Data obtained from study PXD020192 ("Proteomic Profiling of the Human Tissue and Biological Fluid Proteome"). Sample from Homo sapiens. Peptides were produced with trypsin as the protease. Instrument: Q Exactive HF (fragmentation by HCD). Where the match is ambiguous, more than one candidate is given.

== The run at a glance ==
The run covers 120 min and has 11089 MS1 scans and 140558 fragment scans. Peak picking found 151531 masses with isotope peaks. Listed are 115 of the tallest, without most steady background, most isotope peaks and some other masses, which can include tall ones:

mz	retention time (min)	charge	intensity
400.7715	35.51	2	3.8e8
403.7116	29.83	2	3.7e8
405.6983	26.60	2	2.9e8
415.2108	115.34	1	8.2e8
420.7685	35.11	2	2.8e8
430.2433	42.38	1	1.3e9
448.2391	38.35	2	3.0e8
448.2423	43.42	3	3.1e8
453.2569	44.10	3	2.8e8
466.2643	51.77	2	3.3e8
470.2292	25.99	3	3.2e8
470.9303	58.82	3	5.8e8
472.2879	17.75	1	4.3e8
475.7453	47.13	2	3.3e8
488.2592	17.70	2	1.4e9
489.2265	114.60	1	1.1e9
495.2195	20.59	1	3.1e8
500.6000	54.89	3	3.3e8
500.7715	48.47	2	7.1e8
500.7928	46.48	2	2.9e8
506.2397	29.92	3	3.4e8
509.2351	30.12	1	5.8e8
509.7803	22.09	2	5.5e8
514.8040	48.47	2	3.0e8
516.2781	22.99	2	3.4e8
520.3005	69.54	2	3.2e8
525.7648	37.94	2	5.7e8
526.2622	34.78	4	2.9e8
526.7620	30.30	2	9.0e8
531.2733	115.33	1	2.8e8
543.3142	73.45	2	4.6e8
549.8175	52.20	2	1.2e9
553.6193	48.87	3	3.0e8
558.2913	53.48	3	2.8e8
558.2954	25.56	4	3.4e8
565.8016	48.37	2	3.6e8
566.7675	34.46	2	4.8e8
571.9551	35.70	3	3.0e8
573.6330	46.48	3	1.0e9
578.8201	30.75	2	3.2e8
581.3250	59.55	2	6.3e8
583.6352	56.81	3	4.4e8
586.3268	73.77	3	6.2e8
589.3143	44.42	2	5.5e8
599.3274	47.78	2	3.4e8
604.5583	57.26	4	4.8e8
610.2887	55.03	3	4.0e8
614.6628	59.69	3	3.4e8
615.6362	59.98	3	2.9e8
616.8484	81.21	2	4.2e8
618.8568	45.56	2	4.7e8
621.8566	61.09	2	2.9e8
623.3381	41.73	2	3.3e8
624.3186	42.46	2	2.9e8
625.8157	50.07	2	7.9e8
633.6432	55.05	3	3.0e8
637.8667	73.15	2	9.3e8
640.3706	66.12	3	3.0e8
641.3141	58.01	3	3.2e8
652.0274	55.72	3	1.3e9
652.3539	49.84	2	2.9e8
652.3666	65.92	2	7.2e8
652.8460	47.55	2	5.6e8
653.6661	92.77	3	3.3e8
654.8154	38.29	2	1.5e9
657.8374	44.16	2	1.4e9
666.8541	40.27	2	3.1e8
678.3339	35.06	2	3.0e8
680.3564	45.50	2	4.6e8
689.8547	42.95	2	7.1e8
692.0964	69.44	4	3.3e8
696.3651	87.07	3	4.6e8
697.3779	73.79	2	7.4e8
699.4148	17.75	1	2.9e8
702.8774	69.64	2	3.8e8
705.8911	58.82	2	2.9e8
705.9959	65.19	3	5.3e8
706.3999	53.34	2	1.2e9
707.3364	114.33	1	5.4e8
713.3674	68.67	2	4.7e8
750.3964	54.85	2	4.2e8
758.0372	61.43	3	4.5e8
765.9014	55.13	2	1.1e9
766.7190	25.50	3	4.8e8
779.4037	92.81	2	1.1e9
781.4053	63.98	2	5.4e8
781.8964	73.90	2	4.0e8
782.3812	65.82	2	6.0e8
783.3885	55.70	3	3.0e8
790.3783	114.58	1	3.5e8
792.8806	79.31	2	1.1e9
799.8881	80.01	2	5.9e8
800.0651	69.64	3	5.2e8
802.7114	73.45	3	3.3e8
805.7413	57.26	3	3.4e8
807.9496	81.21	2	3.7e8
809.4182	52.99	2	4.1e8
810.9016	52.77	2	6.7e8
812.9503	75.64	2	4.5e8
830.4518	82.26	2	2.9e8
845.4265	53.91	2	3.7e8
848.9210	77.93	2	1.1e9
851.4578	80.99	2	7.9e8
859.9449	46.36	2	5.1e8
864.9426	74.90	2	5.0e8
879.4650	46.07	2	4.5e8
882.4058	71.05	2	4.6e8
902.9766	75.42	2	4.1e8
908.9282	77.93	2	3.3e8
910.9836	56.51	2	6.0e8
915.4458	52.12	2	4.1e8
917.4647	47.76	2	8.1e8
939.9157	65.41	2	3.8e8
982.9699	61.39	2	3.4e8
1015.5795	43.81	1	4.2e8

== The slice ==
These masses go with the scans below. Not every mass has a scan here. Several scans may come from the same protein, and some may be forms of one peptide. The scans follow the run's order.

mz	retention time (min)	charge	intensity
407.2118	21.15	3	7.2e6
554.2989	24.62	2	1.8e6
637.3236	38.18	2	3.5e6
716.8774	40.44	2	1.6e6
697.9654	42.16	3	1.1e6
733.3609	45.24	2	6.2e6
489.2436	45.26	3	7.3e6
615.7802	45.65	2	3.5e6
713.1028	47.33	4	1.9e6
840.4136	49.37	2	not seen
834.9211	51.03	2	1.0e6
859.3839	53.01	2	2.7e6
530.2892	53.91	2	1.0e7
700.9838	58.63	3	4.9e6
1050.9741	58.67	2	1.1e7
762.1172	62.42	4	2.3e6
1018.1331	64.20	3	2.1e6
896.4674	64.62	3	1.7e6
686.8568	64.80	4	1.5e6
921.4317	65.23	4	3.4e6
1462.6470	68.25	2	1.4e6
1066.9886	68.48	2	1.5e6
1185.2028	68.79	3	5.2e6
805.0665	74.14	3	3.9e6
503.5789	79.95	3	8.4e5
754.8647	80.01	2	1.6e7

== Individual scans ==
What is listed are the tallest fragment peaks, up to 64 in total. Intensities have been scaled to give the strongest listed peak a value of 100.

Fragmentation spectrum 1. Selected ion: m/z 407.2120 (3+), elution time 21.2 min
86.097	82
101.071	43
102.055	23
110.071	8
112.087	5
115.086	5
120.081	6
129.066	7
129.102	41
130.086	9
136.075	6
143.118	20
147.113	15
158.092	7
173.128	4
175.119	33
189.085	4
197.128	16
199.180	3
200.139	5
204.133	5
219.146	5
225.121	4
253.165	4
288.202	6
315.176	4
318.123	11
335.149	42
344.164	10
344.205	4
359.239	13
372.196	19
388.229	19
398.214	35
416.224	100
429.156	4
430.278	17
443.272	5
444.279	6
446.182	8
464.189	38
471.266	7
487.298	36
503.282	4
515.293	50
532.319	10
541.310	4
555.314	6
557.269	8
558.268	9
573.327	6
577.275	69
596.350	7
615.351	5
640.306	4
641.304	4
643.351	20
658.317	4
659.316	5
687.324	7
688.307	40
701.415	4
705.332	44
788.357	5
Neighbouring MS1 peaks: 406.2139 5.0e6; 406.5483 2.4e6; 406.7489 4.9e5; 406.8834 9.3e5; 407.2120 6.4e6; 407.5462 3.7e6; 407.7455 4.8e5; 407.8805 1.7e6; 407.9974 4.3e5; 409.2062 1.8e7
Peptide candidates:
#1 RGTTVQLEC(cam)R (confidence 0.99)
Protein: Neurofascin (NFASC, O94856)
Peak labels: 175.119 y1 | 335.149 y2 | 464.189 y3 | 577.275 y4 | 705.332 y5 | 315.176 b3 | 158.092 b3^2 | 416.224 b4 | 515.293 b5 | 643.351 b6 | 318.123 y2-NH3 | 446.182 y3-H2O | 687.324 y5-H2O | 688.307 y5-NH3 | 344.164 y5-H2O^2 | 398.214 b4-H2O | 388.229 a4 | 487.298 a5 | 86.097 L/I immonium | 101.071 Q immonium | 102.055 E immonium | 112.087 R-NH3 immonium

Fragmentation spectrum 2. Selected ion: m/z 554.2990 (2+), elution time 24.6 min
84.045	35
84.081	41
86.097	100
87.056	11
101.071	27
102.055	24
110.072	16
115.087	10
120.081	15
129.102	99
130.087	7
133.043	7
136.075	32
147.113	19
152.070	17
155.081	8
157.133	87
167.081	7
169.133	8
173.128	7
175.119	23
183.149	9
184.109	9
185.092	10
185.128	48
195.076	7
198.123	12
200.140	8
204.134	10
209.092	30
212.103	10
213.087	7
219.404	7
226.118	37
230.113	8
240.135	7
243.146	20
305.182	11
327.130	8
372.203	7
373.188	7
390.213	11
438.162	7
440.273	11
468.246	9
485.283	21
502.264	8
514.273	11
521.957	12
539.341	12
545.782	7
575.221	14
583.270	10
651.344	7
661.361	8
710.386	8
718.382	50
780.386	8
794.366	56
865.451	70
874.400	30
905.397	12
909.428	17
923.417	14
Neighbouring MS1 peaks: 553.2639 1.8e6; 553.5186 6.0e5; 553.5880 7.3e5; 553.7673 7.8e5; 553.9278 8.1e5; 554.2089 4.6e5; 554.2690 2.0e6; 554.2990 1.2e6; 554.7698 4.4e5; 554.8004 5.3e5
Peptide candidates:
#1 NKFGTALSNR (confidence 0.90)
Protein: Neurofascin (NFASC, O94856)
Peak labels: 175.119 y1 | 661.361 y6 | 718.382 y7 | 865.451 y8 | 243.146 b2 | 390.213 b3 | 226.118 b2-NH3 | 372.203 b3-H2O | 373.188 b3-NH3 | 87.056 a1 | 545.782 prec-NH3^2 | 212.103 internal GTA-H2O | 230.113 internal GTA | 84.081 K-NH3 immonium | 86.097 L/I immonium | 120.081 F immonium
Probable second peptide in the scan: AIEPNDYTGK (2+, m/z 554.27): 147.113 y1 | 185.128 b2 | 204.134 y2 | 305.182 y3 | 468.246 y4 | 583.270 y5 | 794.366 y7

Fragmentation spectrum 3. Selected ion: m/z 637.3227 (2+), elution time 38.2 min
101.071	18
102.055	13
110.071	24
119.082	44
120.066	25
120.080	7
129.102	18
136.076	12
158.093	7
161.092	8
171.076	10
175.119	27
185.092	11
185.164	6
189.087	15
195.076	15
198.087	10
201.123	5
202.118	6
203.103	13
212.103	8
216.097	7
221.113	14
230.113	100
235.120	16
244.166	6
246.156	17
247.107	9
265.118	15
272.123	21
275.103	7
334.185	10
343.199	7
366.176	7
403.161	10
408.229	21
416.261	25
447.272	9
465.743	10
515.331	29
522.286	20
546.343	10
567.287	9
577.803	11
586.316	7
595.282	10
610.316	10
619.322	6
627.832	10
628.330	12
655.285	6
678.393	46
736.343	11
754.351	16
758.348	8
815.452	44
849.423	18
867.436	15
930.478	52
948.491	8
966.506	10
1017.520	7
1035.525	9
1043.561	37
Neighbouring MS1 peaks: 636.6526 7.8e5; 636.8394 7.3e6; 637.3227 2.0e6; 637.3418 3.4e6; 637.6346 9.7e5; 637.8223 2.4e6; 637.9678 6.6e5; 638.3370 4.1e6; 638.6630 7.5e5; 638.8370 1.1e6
Peptide candidates:
#1 EYQPHVIVSTT (confidence 0.99)
Protein: Alpha-adducin (ADD1, P35611)
Peak labels: 120.066 y1 | 221.113 y2 | 655.285 b5 | 754.351 b6 | 867.436 b7 | 966.506 b8 | 203.103 y2-H2O | 275.103 b2-H2O | 403.161 b3-H2O | 736.343 b6-H2O | 849.423 b7-H2O | 948.491 b8-H2O | 1035.525 b9-H2O | 102.055 a1 | 265.118 a2 | 334.185 internal PHV | 447.272 internal PHVI | 546.343 internal PHVIV | 101.071 Q immonium | 110.071 H immonium | 136.076 Y immonium

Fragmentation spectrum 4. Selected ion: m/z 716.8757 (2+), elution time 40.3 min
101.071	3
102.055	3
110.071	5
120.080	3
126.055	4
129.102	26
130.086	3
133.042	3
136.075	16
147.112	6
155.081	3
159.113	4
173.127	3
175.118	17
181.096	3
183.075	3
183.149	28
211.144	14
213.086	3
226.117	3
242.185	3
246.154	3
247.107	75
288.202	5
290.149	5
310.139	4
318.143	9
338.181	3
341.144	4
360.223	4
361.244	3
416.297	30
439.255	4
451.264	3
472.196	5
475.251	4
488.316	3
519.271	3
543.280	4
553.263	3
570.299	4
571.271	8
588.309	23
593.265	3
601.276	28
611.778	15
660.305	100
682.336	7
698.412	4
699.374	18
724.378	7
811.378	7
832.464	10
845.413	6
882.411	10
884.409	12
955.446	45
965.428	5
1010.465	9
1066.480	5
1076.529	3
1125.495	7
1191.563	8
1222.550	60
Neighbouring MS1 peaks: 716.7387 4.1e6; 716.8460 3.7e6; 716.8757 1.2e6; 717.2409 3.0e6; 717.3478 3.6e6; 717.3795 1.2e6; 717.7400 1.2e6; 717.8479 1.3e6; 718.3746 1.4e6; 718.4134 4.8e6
Peptide candidates:
#1 LKDDEPLYIGNR (confidence 0.25)
Protein: Neurofascin (NFASC, O94856), if the peptide is right
Peak labels: 175.118 y1 | 832.464 y7 | 1076.529 y9 | 1191.563 y10 | 242.185 b2 | 601.276 b5 | 102.055 E immonium | 136.075 Y immonium

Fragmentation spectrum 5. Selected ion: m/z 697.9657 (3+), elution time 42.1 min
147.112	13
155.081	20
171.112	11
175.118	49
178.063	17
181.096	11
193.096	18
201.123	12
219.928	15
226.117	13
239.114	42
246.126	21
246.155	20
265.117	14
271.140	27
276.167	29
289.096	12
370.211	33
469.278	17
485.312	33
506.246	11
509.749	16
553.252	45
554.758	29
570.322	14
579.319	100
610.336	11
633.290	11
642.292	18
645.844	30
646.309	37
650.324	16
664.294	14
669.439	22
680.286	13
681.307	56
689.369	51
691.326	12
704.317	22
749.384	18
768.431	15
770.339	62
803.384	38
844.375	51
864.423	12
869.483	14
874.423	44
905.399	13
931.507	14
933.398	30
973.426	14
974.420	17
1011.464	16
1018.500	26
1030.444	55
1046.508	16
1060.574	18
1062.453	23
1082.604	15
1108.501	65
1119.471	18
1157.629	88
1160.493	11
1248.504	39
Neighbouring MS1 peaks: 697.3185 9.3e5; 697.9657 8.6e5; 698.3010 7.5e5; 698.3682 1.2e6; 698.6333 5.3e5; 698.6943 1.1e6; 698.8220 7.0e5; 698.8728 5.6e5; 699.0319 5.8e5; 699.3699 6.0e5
Peptide candidates:
#1 (cam)-SGGRPEEYEGEYQC(cam)FAR (confidence 0.30)
#2 SGGRPEE(cam)YEGEYQC(cam)FAR (confidence 0.10)
#3 SGGRPE(cam)EYEGEYQC(cam)FAR (confidence 0.10)
The fragments leave the site open.
Protein: Neurofascin (NFASC, O94856), if the peptide is right
Peak labels (first sequence): 175.118 y1 | 246.155 y2 | 553.252 y4 | 681.307 y5 | 844.375 y6 | 973.426 y7 | 1030.444 y8 | 974.420 y16^2 | 770.339 b7 | 933.398 b8 | 1062.453 b9 | 1119.471 b10 | 1248.504 b11 | 664.294 y5-NH3

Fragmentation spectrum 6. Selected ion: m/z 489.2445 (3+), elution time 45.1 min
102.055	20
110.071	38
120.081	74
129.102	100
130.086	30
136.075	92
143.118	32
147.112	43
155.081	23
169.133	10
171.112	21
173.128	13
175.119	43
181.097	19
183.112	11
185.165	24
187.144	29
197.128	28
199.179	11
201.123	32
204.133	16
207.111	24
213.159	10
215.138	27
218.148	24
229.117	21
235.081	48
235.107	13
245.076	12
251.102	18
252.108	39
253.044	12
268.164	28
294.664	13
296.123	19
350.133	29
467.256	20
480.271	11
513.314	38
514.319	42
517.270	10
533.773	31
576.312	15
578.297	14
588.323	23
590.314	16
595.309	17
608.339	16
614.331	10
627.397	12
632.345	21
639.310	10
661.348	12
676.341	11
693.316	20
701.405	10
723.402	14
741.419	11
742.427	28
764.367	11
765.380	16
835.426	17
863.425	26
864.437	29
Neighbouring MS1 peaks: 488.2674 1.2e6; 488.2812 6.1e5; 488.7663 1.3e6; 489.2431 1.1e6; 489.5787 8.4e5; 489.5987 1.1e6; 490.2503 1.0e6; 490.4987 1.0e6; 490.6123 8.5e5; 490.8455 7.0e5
Peptide candidates:
#1 NGDLDEVKDYVAK (confidence 0.99)
Protein: Myotrophin (MTPN, P58546)
Peak labels: 147.112 y1 | 218.148 y2 | 595.309 y5 | 723.402 y6 | 533.773 y9^2 | 590.314 y10^2 | 676.341 y12^2 | 129.102 y1-H2O | 130.086 y1-NH3 | 201.123 y2-NH3 | 467.256 y8-H2O^2 | 639.310 y11-NH3^2 | 102.055 E immonium | 136.075 Y immonium

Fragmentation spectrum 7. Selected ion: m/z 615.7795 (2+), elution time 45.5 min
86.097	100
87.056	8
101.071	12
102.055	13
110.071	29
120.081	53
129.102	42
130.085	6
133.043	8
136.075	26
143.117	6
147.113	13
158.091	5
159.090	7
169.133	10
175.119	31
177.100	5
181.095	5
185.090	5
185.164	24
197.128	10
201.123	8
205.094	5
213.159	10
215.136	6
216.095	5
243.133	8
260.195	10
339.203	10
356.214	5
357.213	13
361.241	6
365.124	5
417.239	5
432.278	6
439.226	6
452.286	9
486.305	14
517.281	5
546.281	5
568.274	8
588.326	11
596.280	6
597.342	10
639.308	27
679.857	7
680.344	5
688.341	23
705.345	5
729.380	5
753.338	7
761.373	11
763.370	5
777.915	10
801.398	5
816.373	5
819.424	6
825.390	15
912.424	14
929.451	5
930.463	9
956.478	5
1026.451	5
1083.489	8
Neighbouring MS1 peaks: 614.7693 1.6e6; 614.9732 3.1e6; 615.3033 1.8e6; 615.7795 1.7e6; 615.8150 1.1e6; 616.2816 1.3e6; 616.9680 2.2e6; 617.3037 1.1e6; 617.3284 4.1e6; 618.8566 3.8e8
Peptide candidates:
#1 FGNSWAETYR (confidence 0.99)
Protein: Aflatoxin B1 aldehyde reductase member 2 (AKR7A2, O43488)
Peak labels: 175.119 y1 | 439.226 y3 | 568.274 y4 | 639.308 y5 | 825.390 y6 | 912.424 y7 | 1026.451 y8 | 1083.489 y9 | 205.094 b2 | 158.091 y1-NH3 | 177.100 a2 | 87.056 N immonium | 102.055 E immonium | 120.081 F immonium | 136.075 Y immonium | 159.090 W immonium

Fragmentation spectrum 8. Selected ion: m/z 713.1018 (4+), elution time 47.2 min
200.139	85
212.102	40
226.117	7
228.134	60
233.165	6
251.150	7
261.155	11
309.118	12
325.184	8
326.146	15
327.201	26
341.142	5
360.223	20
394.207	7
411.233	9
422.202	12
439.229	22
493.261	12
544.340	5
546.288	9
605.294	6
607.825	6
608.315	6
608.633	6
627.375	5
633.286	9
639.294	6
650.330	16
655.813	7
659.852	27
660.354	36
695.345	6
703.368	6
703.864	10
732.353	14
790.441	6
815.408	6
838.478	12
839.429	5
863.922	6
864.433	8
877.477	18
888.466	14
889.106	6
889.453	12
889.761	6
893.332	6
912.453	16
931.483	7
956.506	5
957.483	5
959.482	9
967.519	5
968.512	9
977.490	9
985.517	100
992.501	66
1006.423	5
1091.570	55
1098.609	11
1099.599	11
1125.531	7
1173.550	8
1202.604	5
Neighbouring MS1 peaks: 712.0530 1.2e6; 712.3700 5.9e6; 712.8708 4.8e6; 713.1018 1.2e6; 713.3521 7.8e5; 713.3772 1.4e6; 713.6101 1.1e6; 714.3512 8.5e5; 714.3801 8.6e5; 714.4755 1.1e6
Peptide candidates:
#1 SPPDQPAVPHPPPSTPIKLEEGDGC(cam)AR (confidence 0.90)
Protein: a variant or close relative of Alpha-adducin (ADD1, P35611)
Peak labels: 893.332 y8 | 1006.423 y9 | 815.408 y15^2 | 863.922 y16^2 | 912.453 y17^2 | 608.633 y17^3 | 889.106 y25^3 | 889.453 b9 | 1202.604 b12-H2O | 650.330 b13-H2O^2
Probable second peptide in the scan: NPNLPPETVDSLK (2+, m/z 712.37): 212.102 b2 | 326.146 b3 | 439.229 b4 | 888.466 y8 | 985.517 y9 | 1098.609 y10

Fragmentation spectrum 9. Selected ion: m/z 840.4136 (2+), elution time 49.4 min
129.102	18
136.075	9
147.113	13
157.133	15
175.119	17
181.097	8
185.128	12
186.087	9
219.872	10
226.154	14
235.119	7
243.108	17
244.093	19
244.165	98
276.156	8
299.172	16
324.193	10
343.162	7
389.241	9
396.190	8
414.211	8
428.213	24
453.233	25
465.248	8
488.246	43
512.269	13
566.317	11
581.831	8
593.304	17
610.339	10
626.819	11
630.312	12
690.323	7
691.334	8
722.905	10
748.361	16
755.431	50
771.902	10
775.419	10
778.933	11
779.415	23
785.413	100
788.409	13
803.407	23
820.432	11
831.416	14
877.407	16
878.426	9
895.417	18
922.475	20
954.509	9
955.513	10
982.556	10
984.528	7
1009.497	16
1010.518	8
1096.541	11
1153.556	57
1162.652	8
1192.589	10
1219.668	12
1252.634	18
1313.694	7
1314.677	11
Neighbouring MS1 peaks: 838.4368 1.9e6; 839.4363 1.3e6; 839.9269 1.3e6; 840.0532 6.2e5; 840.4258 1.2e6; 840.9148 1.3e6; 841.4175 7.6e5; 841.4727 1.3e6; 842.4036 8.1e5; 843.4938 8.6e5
Peptide candidates:
#1 AINEVGSSHPSLPSER (confidence 0.90)
Protein: Neurofascin (NFASC, O94856)
Peak labels: 175.119 y1 | 488.246 y4 | 785.413 y7 | 922.475 y8 | 1009.497 y9 | 1096.541 y10 | 1153.556 y11 | 1252.634 y12 | 626.819 y12^2 | 691.334 y13^2 | 748.361 y14^2 | 185.128 b2 | 299.172 b3 | 428.213 b4 | 895.417 b9 | 1192.589 b12 | 453.233 y8-NH3^2 | 877.407 b9-H2O | 157.133 a2 | 831.416 prec-H2O^2 | 235.119 internal HP | 244.093 internal NE | 343.162 internal NEV

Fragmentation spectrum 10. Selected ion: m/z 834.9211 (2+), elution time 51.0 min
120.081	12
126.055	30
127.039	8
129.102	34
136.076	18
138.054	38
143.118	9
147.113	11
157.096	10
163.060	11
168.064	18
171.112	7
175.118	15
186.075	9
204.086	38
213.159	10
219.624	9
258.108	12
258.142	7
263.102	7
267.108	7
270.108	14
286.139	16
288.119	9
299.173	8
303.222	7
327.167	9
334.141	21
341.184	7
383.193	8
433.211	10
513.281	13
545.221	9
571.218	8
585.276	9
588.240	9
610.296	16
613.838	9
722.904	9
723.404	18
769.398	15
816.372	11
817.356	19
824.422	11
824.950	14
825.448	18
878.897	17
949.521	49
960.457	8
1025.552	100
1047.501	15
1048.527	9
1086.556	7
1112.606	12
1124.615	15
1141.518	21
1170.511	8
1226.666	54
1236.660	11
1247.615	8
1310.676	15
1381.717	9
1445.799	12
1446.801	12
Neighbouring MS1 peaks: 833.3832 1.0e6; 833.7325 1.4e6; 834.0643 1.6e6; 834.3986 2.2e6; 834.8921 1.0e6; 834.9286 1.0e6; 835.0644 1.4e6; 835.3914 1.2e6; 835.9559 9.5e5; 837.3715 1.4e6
Peptide candidates:
#1 ASEAGEVPFNHEILR (confidence 0.90)
Protein: COP9 signalosome complex subunit 6 (COPS6, Q7L5N1)
Peak labels: 175.118 y1 | 1025.552 y8 | 513.281 y8^2 | 1124.615 y9 | 1310.676 y11 | 1381.717 y12 | 288.119 b3 | 545.221 b6 | 270.108 b3-H2O | 258.108 internal EAG | 286.139 internal GEV | 383.193 internal GEVP | 120.081 F immonium

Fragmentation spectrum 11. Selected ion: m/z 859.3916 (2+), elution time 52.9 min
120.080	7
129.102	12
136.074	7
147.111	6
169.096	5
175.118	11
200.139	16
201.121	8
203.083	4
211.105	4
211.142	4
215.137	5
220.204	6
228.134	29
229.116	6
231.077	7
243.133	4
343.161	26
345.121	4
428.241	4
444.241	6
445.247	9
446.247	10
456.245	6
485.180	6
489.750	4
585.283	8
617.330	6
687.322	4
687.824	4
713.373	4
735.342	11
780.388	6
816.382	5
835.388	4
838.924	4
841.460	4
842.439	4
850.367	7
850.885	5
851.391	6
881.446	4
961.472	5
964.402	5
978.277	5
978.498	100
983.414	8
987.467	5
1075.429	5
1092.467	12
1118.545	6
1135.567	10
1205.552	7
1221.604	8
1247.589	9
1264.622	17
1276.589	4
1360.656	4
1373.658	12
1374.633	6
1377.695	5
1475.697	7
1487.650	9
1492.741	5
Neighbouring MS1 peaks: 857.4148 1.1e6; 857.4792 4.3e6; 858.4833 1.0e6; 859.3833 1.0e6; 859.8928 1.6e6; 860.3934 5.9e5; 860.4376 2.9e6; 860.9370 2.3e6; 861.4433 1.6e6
Peptide candidates:
#1 M(ox)T(-h2o)NPAIQNDFSYYR (confidence 0.90)
Protein: CYFIP-related Rac1 interactor B (CYRIB, Q9NUQ9)
Peak labels: 175.118 y1 | 735.342 y5 | 850.367 y6 | 964.402 y7 | 1092.467 y8 | 1205.552 y9 | 1276.589 y10 | 1373.658 y11 | 687.322 y11^2 | 231.077 b2 | 345.121 b3 | 983.414 b9 | 1075.429 y8-NH3 | 203.083 a2 | 120.080 F immonium | 136.074 Y immonium | 687.824 y11^2 13C

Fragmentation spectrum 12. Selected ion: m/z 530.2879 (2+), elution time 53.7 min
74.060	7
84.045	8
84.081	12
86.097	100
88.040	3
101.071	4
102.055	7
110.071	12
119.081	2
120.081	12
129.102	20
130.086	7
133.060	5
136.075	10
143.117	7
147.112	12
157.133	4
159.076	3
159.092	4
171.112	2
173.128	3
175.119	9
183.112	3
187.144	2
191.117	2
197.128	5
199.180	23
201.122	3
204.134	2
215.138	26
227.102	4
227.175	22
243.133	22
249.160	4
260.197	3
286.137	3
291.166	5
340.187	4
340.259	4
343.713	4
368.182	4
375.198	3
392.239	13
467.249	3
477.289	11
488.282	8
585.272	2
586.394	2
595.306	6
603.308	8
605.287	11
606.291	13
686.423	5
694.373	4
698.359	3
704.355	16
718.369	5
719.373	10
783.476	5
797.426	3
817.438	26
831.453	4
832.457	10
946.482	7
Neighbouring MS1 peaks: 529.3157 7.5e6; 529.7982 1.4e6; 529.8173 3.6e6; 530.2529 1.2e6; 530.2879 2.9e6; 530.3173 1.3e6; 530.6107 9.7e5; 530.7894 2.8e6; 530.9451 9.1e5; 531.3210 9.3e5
Peptide candidates:
#1 LELTDLAER (confidence 0.99)
Protein: Neurofascin (NFASC, O94856)
Peak labels: 175.119 y1 | 375.198 y3 | 488.282 y4 | 603.308 y5 | 704.355 y6 | 817.438 y7 | 946.482 y8 | 243.133 b2 | 215.138 a2 | 74.060 T immonium | 84.045 E-H2O immonium | 86.097 L/I immonium | 88.040 D immonium | 102.055 E immonium

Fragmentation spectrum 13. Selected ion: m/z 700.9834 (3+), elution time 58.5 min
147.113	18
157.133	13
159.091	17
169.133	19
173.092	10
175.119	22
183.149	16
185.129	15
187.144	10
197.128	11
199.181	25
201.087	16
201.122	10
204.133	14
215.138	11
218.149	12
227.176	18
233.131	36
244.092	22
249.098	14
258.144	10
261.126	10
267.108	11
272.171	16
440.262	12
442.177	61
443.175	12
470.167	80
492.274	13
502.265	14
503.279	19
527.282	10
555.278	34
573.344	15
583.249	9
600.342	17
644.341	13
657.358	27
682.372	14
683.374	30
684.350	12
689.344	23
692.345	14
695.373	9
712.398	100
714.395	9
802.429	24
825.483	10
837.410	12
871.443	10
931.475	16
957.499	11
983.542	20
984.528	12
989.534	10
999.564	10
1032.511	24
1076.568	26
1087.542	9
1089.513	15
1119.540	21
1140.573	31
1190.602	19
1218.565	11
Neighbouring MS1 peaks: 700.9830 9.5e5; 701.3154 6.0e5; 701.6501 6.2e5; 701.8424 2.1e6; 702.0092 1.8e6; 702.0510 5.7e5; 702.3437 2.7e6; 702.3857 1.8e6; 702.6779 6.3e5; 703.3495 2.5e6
Peptide candidates:
#1 DQGSYTC(cam)VASTELDQDLAK (confidence 0.99)
Protein: Neurofascin (NFASC, O94856)
Peak labels: 147.113 y1 | 218.149 y2 | 689.344 y6 | 802.429 y7 | 931.475 y8 | 1032.511 y9 | 1119.540 y10 | 1190.602 y11 | 244.092 b2 | 201.122 y2-NH3

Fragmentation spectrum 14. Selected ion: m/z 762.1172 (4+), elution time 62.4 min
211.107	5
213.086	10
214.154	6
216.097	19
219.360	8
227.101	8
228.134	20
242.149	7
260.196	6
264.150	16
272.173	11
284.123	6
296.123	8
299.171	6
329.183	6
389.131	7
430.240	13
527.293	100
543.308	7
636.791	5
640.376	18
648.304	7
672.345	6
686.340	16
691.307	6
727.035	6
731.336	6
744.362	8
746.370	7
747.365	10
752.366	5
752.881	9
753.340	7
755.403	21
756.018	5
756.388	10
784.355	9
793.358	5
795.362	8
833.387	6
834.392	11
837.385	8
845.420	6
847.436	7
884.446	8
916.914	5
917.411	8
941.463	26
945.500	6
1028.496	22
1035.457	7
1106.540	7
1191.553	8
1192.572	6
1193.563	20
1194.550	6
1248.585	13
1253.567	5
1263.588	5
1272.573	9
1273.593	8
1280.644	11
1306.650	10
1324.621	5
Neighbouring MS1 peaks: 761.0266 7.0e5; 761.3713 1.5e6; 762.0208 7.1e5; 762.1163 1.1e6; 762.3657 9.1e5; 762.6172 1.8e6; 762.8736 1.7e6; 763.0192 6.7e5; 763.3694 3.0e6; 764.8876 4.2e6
Peptide candidates:
#1 VQAENDFGKGPEPESVIGYSGEDLPSAPR (confidence 0.99)
Protein: a variant or close relative of Neurofascin (NFASC, O94856)
Peak labels: 272.173 y2 | 430.240 y4 | 527.293 y5 | 264.150 y5^2 | 640.376 y6 | 755.403 y7 | 884.446 y8 | 941.463 y9 | 1028.496 y10 | 1191.553 y11 | 1248.585 y12 | 228.134 b2 | 299.171 b3 | 1272.573 b12 | 636.791 b12^2 | 793.358 b15^2 | 211.107 b2-NH3 | 784.355 b15-H2O^2 | 227.101 internal PE | 284.123 internal GPE | 389.131 internal SGED

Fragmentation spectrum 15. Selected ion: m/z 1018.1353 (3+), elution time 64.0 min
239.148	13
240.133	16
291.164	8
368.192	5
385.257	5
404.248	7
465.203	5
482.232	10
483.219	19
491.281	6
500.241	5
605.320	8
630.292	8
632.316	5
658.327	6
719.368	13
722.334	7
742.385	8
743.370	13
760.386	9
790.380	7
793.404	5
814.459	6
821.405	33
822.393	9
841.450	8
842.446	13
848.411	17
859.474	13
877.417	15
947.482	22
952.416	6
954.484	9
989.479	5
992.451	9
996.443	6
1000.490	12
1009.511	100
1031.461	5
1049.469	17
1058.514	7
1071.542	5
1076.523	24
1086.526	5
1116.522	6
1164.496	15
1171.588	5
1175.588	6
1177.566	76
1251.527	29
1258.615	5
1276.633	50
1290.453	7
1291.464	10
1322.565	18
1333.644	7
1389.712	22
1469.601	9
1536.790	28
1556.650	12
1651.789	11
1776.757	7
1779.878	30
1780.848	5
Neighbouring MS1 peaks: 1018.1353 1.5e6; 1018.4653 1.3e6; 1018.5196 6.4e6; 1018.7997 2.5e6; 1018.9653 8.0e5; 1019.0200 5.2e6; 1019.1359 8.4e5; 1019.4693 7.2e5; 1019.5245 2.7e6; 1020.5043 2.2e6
Peptide candidates:
#1 KYSDVEVPASVTGYSFASDGDSGTC(cam)SPLR (confidence 0.99)
Protein: Alpha-adducin (ADD1, P35611)
Peak labels: 385.257 y3 | 632.316 y5 | 790.380 y7 | 877.417 y8 | 992.451 y9 | 1049.469 y10 | 1164.496 y11 | 1251.527 y12 | 1322.565 y13 | 1556.650 y15 | 1776.757 y17 | 722.334 b6 | 821.405 b7 | 989.479 b9 | 1076.523 b10 | 1175.588 b11 | 1276.633 b12 | 1333.644 b13 | 1031.461 y10-H2O | 1058.514 b10-H2O | 1258.615 b12-H2O | 658.327 b13-H2O^2 | 793.404 a7
Probable second peptide in the scan: QKGADFLVTEVENGGSLGSK (2+, m/z 1018.52): 291.164 y3 | 404.248 y4 | 491.281 y5 | 605.320 y7 | 719.368 y8 | 848.411 y9 | 947.482 y10 | 1177.566 y12 | 1389.712 y14 | 1536.790 y15 | 1779.878 y18

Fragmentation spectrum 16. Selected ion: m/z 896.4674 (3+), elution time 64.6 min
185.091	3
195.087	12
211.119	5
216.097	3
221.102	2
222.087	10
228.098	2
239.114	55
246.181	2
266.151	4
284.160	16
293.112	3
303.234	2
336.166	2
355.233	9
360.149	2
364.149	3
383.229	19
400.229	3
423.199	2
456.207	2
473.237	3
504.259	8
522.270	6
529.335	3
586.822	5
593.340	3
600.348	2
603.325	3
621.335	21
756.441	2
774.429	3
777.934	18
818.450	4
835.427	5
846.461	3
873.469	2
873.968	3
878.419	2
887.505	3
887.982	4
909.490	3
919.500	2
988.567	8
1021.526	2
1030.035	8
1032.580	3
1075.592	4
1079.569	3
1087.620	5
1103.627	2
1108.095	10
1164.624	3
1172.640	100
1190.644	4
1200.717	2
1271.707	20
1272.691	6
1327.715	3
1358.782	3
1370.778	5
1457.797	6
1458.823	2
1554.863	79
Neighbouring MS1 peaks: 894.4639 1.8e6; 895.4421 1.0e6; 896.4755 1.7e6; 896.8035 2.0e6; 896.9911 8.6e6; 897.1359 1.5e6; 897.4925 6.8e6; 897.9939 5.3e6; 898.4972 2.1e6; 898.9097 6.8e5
Peptide candidates:
#1 GSTNLGVNQAGFTLHSAIYAARPDVK (confidence 0.90)
Protein: Alpha-adducin (ADD1, P35611)
Peak labels: 246.181 y2 | 756.441 y7 | 919.500 y8 | 1032.580 y9 | 1103.627 y10 | 1190.644 y11 | 1327.715 y12 | 873.469 y16^2 | 1030.035 y19^2 | 1079.569 y20^2 | 1108.095 y21^2 | 1164.624 y22^2 | 360.149 b4 | 473.237 b5 | 1172.640 y11-H2O | 586.822 y11-H2O^2 | 1021.526 y19-NH3^2 | 228.098 b3-H2O | 456.207 b5-NH3 | 873.968 y16^2 13C

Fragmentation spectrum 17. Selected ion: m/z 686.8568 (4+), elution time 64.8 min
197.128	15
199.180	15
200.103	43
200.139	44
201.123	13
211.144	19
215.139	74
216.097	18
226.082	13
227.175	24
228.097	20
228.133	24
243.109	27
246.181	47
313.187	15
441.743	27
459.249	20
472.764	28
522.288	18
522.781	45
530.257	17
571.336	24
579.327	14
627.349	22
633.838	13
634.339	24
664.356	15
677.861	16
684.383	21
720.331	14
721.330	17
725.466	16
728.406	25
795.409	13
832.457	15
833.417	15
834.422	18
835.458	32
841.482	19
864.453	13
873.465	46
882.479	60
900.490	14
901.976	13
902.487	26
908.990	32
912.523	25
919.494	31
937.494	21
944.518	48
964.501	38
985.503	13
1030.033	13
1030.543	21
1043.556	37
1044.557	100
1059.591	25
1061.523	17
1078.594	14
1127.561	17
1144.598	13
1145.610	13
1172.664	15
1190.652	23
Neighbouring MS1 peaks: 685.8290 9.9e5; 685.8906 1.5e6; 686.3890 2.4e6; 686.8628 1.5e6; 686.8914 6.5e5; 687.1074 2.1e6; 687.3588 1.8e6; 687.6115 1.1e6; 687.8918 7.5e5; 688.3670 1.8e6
Peptide candidates: no reliable match

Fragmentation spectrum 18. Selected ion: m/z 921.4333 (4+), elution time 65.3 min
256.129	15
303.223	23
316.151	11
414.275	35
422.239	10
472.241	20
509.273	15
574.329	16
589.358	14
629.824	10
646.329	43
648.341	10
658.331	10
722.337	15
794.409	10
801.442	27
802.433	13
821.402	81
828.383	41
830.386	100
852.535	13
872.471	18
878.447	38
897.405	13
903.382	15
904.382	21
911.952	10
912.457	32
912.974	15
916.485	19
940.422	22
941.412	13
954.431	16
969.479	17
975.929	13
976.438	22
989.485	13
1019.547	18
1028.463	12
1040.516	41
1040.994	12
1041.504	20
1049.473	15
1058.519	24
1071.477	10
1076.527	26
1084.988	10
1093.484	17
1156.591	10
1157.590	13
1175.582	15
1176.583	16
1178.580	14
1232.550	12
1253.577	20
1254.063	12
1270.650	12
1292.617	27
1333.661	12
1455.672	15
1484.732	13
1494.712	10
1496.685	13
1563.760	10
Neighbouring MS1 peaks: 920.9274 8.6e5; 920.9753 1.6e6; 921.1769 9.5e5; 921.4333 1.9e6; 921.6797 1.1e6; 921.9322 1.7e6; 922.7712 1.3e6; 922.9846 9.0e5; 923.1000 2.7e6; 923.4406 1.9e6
Peptide candidates:
#1 KYSDVEVPASVTGYSFASDGDSGTC(cam)SPLRHSFQK picked at isotope +3 (confidence 0.90)
Protein: Alpha-adducin (ADD1, P35611)
Peak labels: 422.239 y3 | 509.273 y4 | 646.329 y5 | 802.433 y6 | 722.337 b6 | 821.402 b7 | 989.485 b9 | 1076.527 b10 | 1175.582 b11 | 1333.661 b13 | 830.386 y15-NH3^2 | 1058.519 b10-H2O | 1157.590 b11-H2O | 629.824 b12-H2O^2 | 658.331 b13-H2O^2 | 256.129 internal PAS | 1176.583 b11 13C

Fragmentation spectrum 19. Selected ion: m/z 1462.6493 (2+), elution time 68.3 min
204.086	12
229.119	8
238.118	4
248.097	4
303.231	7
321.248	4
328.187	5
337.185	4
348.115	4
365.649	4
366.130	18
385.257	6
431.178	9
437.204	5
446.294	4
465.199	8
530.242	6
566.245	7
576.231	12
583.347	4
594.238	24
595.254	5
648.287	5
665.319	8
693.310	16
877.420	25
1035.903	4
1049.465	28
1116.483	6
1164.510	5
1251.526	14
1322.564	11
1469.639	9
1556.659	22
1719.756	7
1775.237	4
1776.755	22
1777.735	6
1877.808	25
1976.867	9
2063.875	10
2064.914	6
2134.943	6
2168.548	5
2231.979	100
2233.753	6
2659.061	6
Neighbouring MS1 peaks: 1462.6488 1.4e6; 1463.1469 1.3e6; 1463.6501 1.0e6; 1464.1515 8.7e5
Relative to scan 15, the neutral mass is about 128.10 Da lighter. Recurring here: that scan's y3, y8, y10, y11, y12, y13, y15 and y17. Moved by the same mass: scan 15's b6 to 594.238 (b5 here), b7 to 693.310 (b6 here).
Peptide candidates:
#1 YSDVEVPASVTGYSFASDGDSGTC(cam)SPLR (confidence 0.99)
Protein: Alpha-adducin (ADD1, P35611)
Peak labels: 385.257 y3 | 877.420 y8 | 1049.465 y10 | 1164.510 y11 | 1251.526 y12 | 1322.564 y13 | 1469.639 y14 | 1556.659 y15 | 1719.756 y16 | 1776.755 y17 | 1877.808 y18 | 1976.867 y19 | 2063.875 y20 | 2231.979 y22 | 1116.483 y22^2 | 366.130 b3 | 465.199 b4 | 594.238 b5 | 693.310 b6 | 2134.943 b21 | 348.115 b3-H2O | 576.231 b5-H2O | 437.204 a4 | 566.245 a5 | 229.119 internal VE | 328.187 internal VEV | 431.178 internal SDVE

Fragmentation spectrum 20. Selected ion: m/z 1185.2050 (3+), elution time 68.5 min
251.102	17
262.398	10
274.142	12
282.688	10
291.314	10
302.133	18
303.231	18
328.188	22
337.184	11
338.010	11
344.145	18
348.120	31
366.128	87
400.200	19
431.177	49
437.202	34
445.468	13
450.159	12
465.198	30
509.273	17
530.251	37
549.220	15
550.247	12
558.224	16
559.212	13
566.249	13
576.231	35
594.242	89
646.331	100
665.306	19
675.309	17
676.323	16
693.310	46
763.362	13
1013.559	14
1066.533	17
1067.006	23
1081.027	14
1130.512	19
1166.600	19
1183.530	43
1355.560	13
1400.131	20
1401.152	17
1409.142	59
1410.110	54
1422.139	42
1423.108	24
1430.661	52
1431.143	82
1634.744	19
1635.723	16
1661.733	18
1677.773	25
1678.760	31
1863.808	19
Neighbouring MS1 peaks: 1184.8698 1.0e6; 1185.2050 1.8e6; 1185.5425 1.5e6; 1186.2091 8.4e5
Peptide candidates:
#1 YSDVEVPASVTGYSFASDGDSGTC(cam)SPLRHSFQ(deam)K picked at isotope +1 (confidence 0.55)
#2 YSDVEVPASVTGYSFASDGDSGTC(cam)SPLRHSFQK picked at isotope +2 (confidence 0.05)
A deamidated peptide is hard to tell from a heavier isotope of the unmodified one.
Protein: Alpha-adducin (ADD1, P35611), if the peptide is right
Peak labels (first sequence): 1013.559 y8 | 1677.773 y15 | 1430.661 y27^2 | 1130.512 y32^3 | 251.102 b2 | 366.128 b3 | 465.198 b4 | 594.242 b5 | 693.310 b6 | 1422.139 y27-NH3^2 | 348.120 b3-H2O | 576.231 b5-H2O | 675.309 b6-H2O | 437.202 a4 | 566.249 a5 | 302.133 internal SDV | 328.188 internal VEV | 344.145 internal DVE | 431.177 internal SDVE

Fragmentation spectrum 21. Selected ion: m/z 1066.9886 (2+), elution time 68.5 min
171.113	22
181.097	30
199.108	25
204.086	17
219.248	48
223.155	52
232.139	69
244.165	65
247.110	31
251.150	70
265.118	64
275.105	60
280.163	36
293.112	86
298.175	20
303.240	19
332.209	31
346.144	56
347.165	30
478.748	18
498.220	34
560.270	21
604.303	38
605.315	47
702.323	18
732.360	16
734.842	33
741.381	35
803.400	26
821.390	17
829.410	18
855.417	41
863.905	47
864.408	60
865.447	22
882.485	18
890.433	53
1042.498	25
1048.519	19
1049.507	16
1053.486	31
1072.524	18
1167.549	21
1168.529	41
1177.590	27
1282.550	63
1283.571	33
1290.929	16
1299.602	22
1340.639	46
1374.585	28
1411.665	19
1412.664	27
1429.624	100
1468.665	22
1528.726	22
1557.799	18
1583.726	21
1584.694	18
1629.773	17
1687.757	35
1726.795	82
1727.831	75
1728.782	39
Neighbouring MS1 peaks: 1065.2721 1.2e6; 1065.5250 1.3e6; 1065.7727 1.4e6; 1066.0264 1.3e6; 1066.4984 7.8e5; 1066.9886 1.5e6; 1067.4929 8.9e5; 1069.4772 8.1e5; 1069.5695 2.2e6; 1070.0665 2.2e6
Peptide candidates:
#1 EYIPTVFDNYSAQSAVDGR picked at isotope +1 (confidence 0.70)
Protein: Rho-related GTP-binding protein RhoG (RHOG, P84095), if the peptide is right
Peak labels: 232.139 y2 | 347.165 y3 | 732.360 y7 | 803.400 y8 | 890.433 y9 | 1053.486 y10 | 1167.549 y11 | 1282.550 y12 | 1429.624 y13 | 1528.726 y14 | 1629.773 y15 | 1726.795 y16 | 863.905 y16^2 | 293.112 b2 | 604.303 b5 | 275.105 b2-H2O | 265.118 a2 | 280.163 internal PTV-H2O | 298.175 internal PTV | 560.270 internal PTVFD | 864.408 y16^2 13C

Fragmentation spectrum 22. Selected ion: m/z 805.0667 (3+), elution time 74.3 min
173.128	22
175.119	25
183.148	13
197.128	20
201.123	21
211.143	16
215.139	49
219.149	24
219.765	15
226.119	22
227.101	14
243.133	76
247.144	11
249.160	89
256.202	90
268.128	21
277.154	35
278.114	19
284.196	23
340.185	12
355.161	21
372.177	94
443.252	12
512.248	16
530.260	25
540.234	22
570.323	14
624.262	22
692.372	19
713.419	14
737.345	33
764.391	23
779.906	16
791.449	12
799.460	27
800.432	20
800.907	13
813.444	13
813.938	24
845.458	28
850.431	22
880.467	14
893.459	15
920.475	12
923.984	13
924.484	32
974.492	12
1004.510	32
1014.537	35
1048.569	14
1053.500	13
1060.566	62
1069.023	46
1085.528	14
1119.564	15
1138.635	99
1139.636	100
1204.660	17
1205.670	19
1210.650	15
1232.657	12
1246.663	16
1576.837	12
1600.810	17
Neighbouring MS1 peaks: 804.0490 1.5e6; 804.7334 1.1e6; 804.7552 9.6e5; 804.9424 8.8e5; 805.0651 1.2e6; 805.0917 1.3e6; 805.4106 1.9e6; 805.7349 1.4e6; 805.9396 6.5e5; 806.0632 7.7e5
Peptide candidates:
#1 YLEC(cam)SALQQDGVKEVFAEAVR picked at isotope +1 (confidence 0.55)
#2 YLEC(cam)SALQ(deam)QDGVKEVFAEAVR (confidence 0.15)
#3 YLEC(cam)SALQQ(deam)DGVKEVFAEAVR (confidence 0.15)
Protein: Rho-related GTP-binding protein RhoG (RHOG, P84095)
Peak labels (first sequence): 175.119 y1 | 692.372 y6 | 791.449 y7 | 920.475 y8 | 1048.569 y9 | 1204.660 y11 | 880.467 y16^2 | 923.984 y17^2 | 277.154 b2 | 779.906 y14-NH3^2 | 249.160 a2 | 924.484 y17^2 13C | 1205.670 y11 13C

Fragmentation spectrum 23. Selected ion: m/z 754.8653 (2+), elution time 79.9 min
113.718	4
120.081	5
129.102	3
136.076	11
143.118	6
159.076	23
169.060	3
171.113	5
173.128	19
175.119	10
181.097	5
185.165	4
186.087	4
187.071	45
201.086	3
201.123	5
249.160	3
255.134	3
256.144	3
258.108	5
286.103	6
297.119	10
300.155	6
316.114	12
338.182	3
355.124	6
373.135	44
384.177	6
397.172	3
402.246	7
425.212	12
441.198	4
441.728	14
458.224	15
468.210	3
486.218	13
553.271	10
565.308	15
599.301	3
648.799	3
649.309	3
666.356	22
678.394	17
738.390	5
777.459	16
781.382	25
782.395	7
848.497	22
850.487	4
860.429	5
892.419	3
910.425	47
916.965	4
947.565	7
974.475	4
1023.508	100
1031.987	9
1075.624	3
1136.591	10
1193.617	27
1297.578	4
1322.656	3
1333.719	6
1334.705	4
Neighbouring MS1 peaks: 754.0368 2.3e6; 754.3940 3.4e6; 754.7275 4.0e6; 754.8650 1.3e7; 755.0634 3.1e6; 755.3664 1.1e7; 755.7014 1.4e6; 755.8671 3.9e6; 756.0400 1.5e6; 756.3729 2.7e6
Peptide candidates:
#1 DAEGILEDLQSYR (confidence 0.99)
Protein: CYFIP-related Rac1 interactor B (CYRIB, Q9NUQ9)
Peak labels: 175.119 y1 | 338.182 y2 | 425.212 y3 | 553.271 y4 | 666.356 y5 | 781.382 y6 | 910.425 y7 | 1023.508 y8 | 1136.591 y9 | 1193.617 y10 | 1322.656 y11 | 187.071 b2 | 316.114 b3 | 373.135 b4 | 486.218 b5 | 599.301 b6 | 892.419 y7-H2O | 169.060 b2-H2O | 355.124 b4-H2O | 468.210 b5-H2O | 159.076 a2 | 458.224 a5 | 143.118 internal GI-CO | 171.113 internal GI | 201.086 internal AE | 258.108 internal AEG | 300.155 internal EGI | 136.076 Y immonium

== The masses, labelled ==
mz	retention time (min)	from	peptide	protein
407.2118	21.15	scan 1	RGTTVQLEC(cam)R	NFASC
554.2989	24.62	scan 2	NKFGTALSNR	NFASC
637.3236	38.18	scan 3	EYQPHVIVSTT	ADD1
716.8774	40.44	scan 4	LKDDEPLYIGNR (only a guess)	NFASC, if the peptide is right
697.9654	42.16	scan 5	(cam)-SGGRPEEYEGEYQC(cam)FAR (only a guess)	NFASC, if the peptide is right
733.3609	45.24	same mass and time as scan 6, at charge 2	NGDLDEVKDYVAK	MTPN
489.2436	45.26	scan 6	NGDLDEVKDYVAK	MTPN
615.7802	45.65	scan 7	FGNSWAETYR	AKR7A2
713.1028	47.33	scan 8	SPPDQPAVPHPPPSTPIKLEEGDGC(cam)AR	a variant or close relative of ADD1
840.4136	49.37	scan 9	AINEVGSSHPSLPSER	NFASC
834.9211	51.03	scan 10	ASEAGEVPFNHEILR	COPS6
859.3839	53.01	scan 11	M(ox)T(-h2o)NPAIQNDFSYYR	CYRIB
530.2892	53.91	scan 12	LELTDLAER	NFASC
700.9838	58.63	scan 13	DQGSYTC(cam)VASTELDQDLAK	NFASC
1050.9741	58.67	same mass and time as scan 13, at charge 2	DQGSYTC(cam)VASTELDQDLAK	NFASC
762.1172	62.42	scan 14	VQAENDFGKGPEPESVIGYSGEDLPSAPR	a variant or close relative of NFASC
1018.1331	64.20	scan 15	KYSDVEVPASVTGYSFASDGDSGTC(cam)SPLR	ADD1
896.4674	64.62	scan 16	GSTNLGVNQAGFTLHSAIYAARPDVK	ADD1
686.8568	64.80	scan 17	no label	-
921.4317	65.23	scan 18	KYSDVEVPASVTGYSFASDGDSGTC(cam)SPLRHSFQK picked at isotope +3	ADD1
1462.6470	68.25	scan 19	YSDVEVPASVTGYSFASDGDSGTC(cam)SPLR	ADD1
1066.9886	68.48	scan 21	EYIPTVFDNYSAQSAVDGR picked at isotope +1 (uncertain)	RHOG, if the peptide is right
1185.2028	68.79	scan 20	YSDVEVPASVTGYSFASDGDSGTC(cam)SPLRHSFQ(deam)K picked at isotope +1 (uncertain)	ADD1, if the peptide is right
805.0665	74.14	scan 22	YLEC(cam)SALQQDGVKEVFAEAVR picked at isotope +1 (modification uncertain)	RHOG
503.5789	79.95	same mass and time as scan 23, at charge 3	DAEGILEDLQSYR	CYRIB
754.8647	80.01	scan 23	DAEGILEDLQSYR	CYRIB

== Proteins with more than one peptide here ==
- Scans 1, 2, 9, 12, 13 and 14: 6 peptides of Neurofascin (NFASC, O94856) or of its close relatives. Scans 4 and 5 may belong here too.
- Scans 3, 8, 15, 16, 18 and 19: 6 peptides of Alpha-adducin (ADD1, P35611) or of its close relatives. Scan 20 may belong here too.
- Scans 11 and 23: 2 peptides of CYFIP-related Rac1 interactor B (CYRIB, Q9NUQ9). These scans cover residues 45-57 and 147-160 of its 324 residues.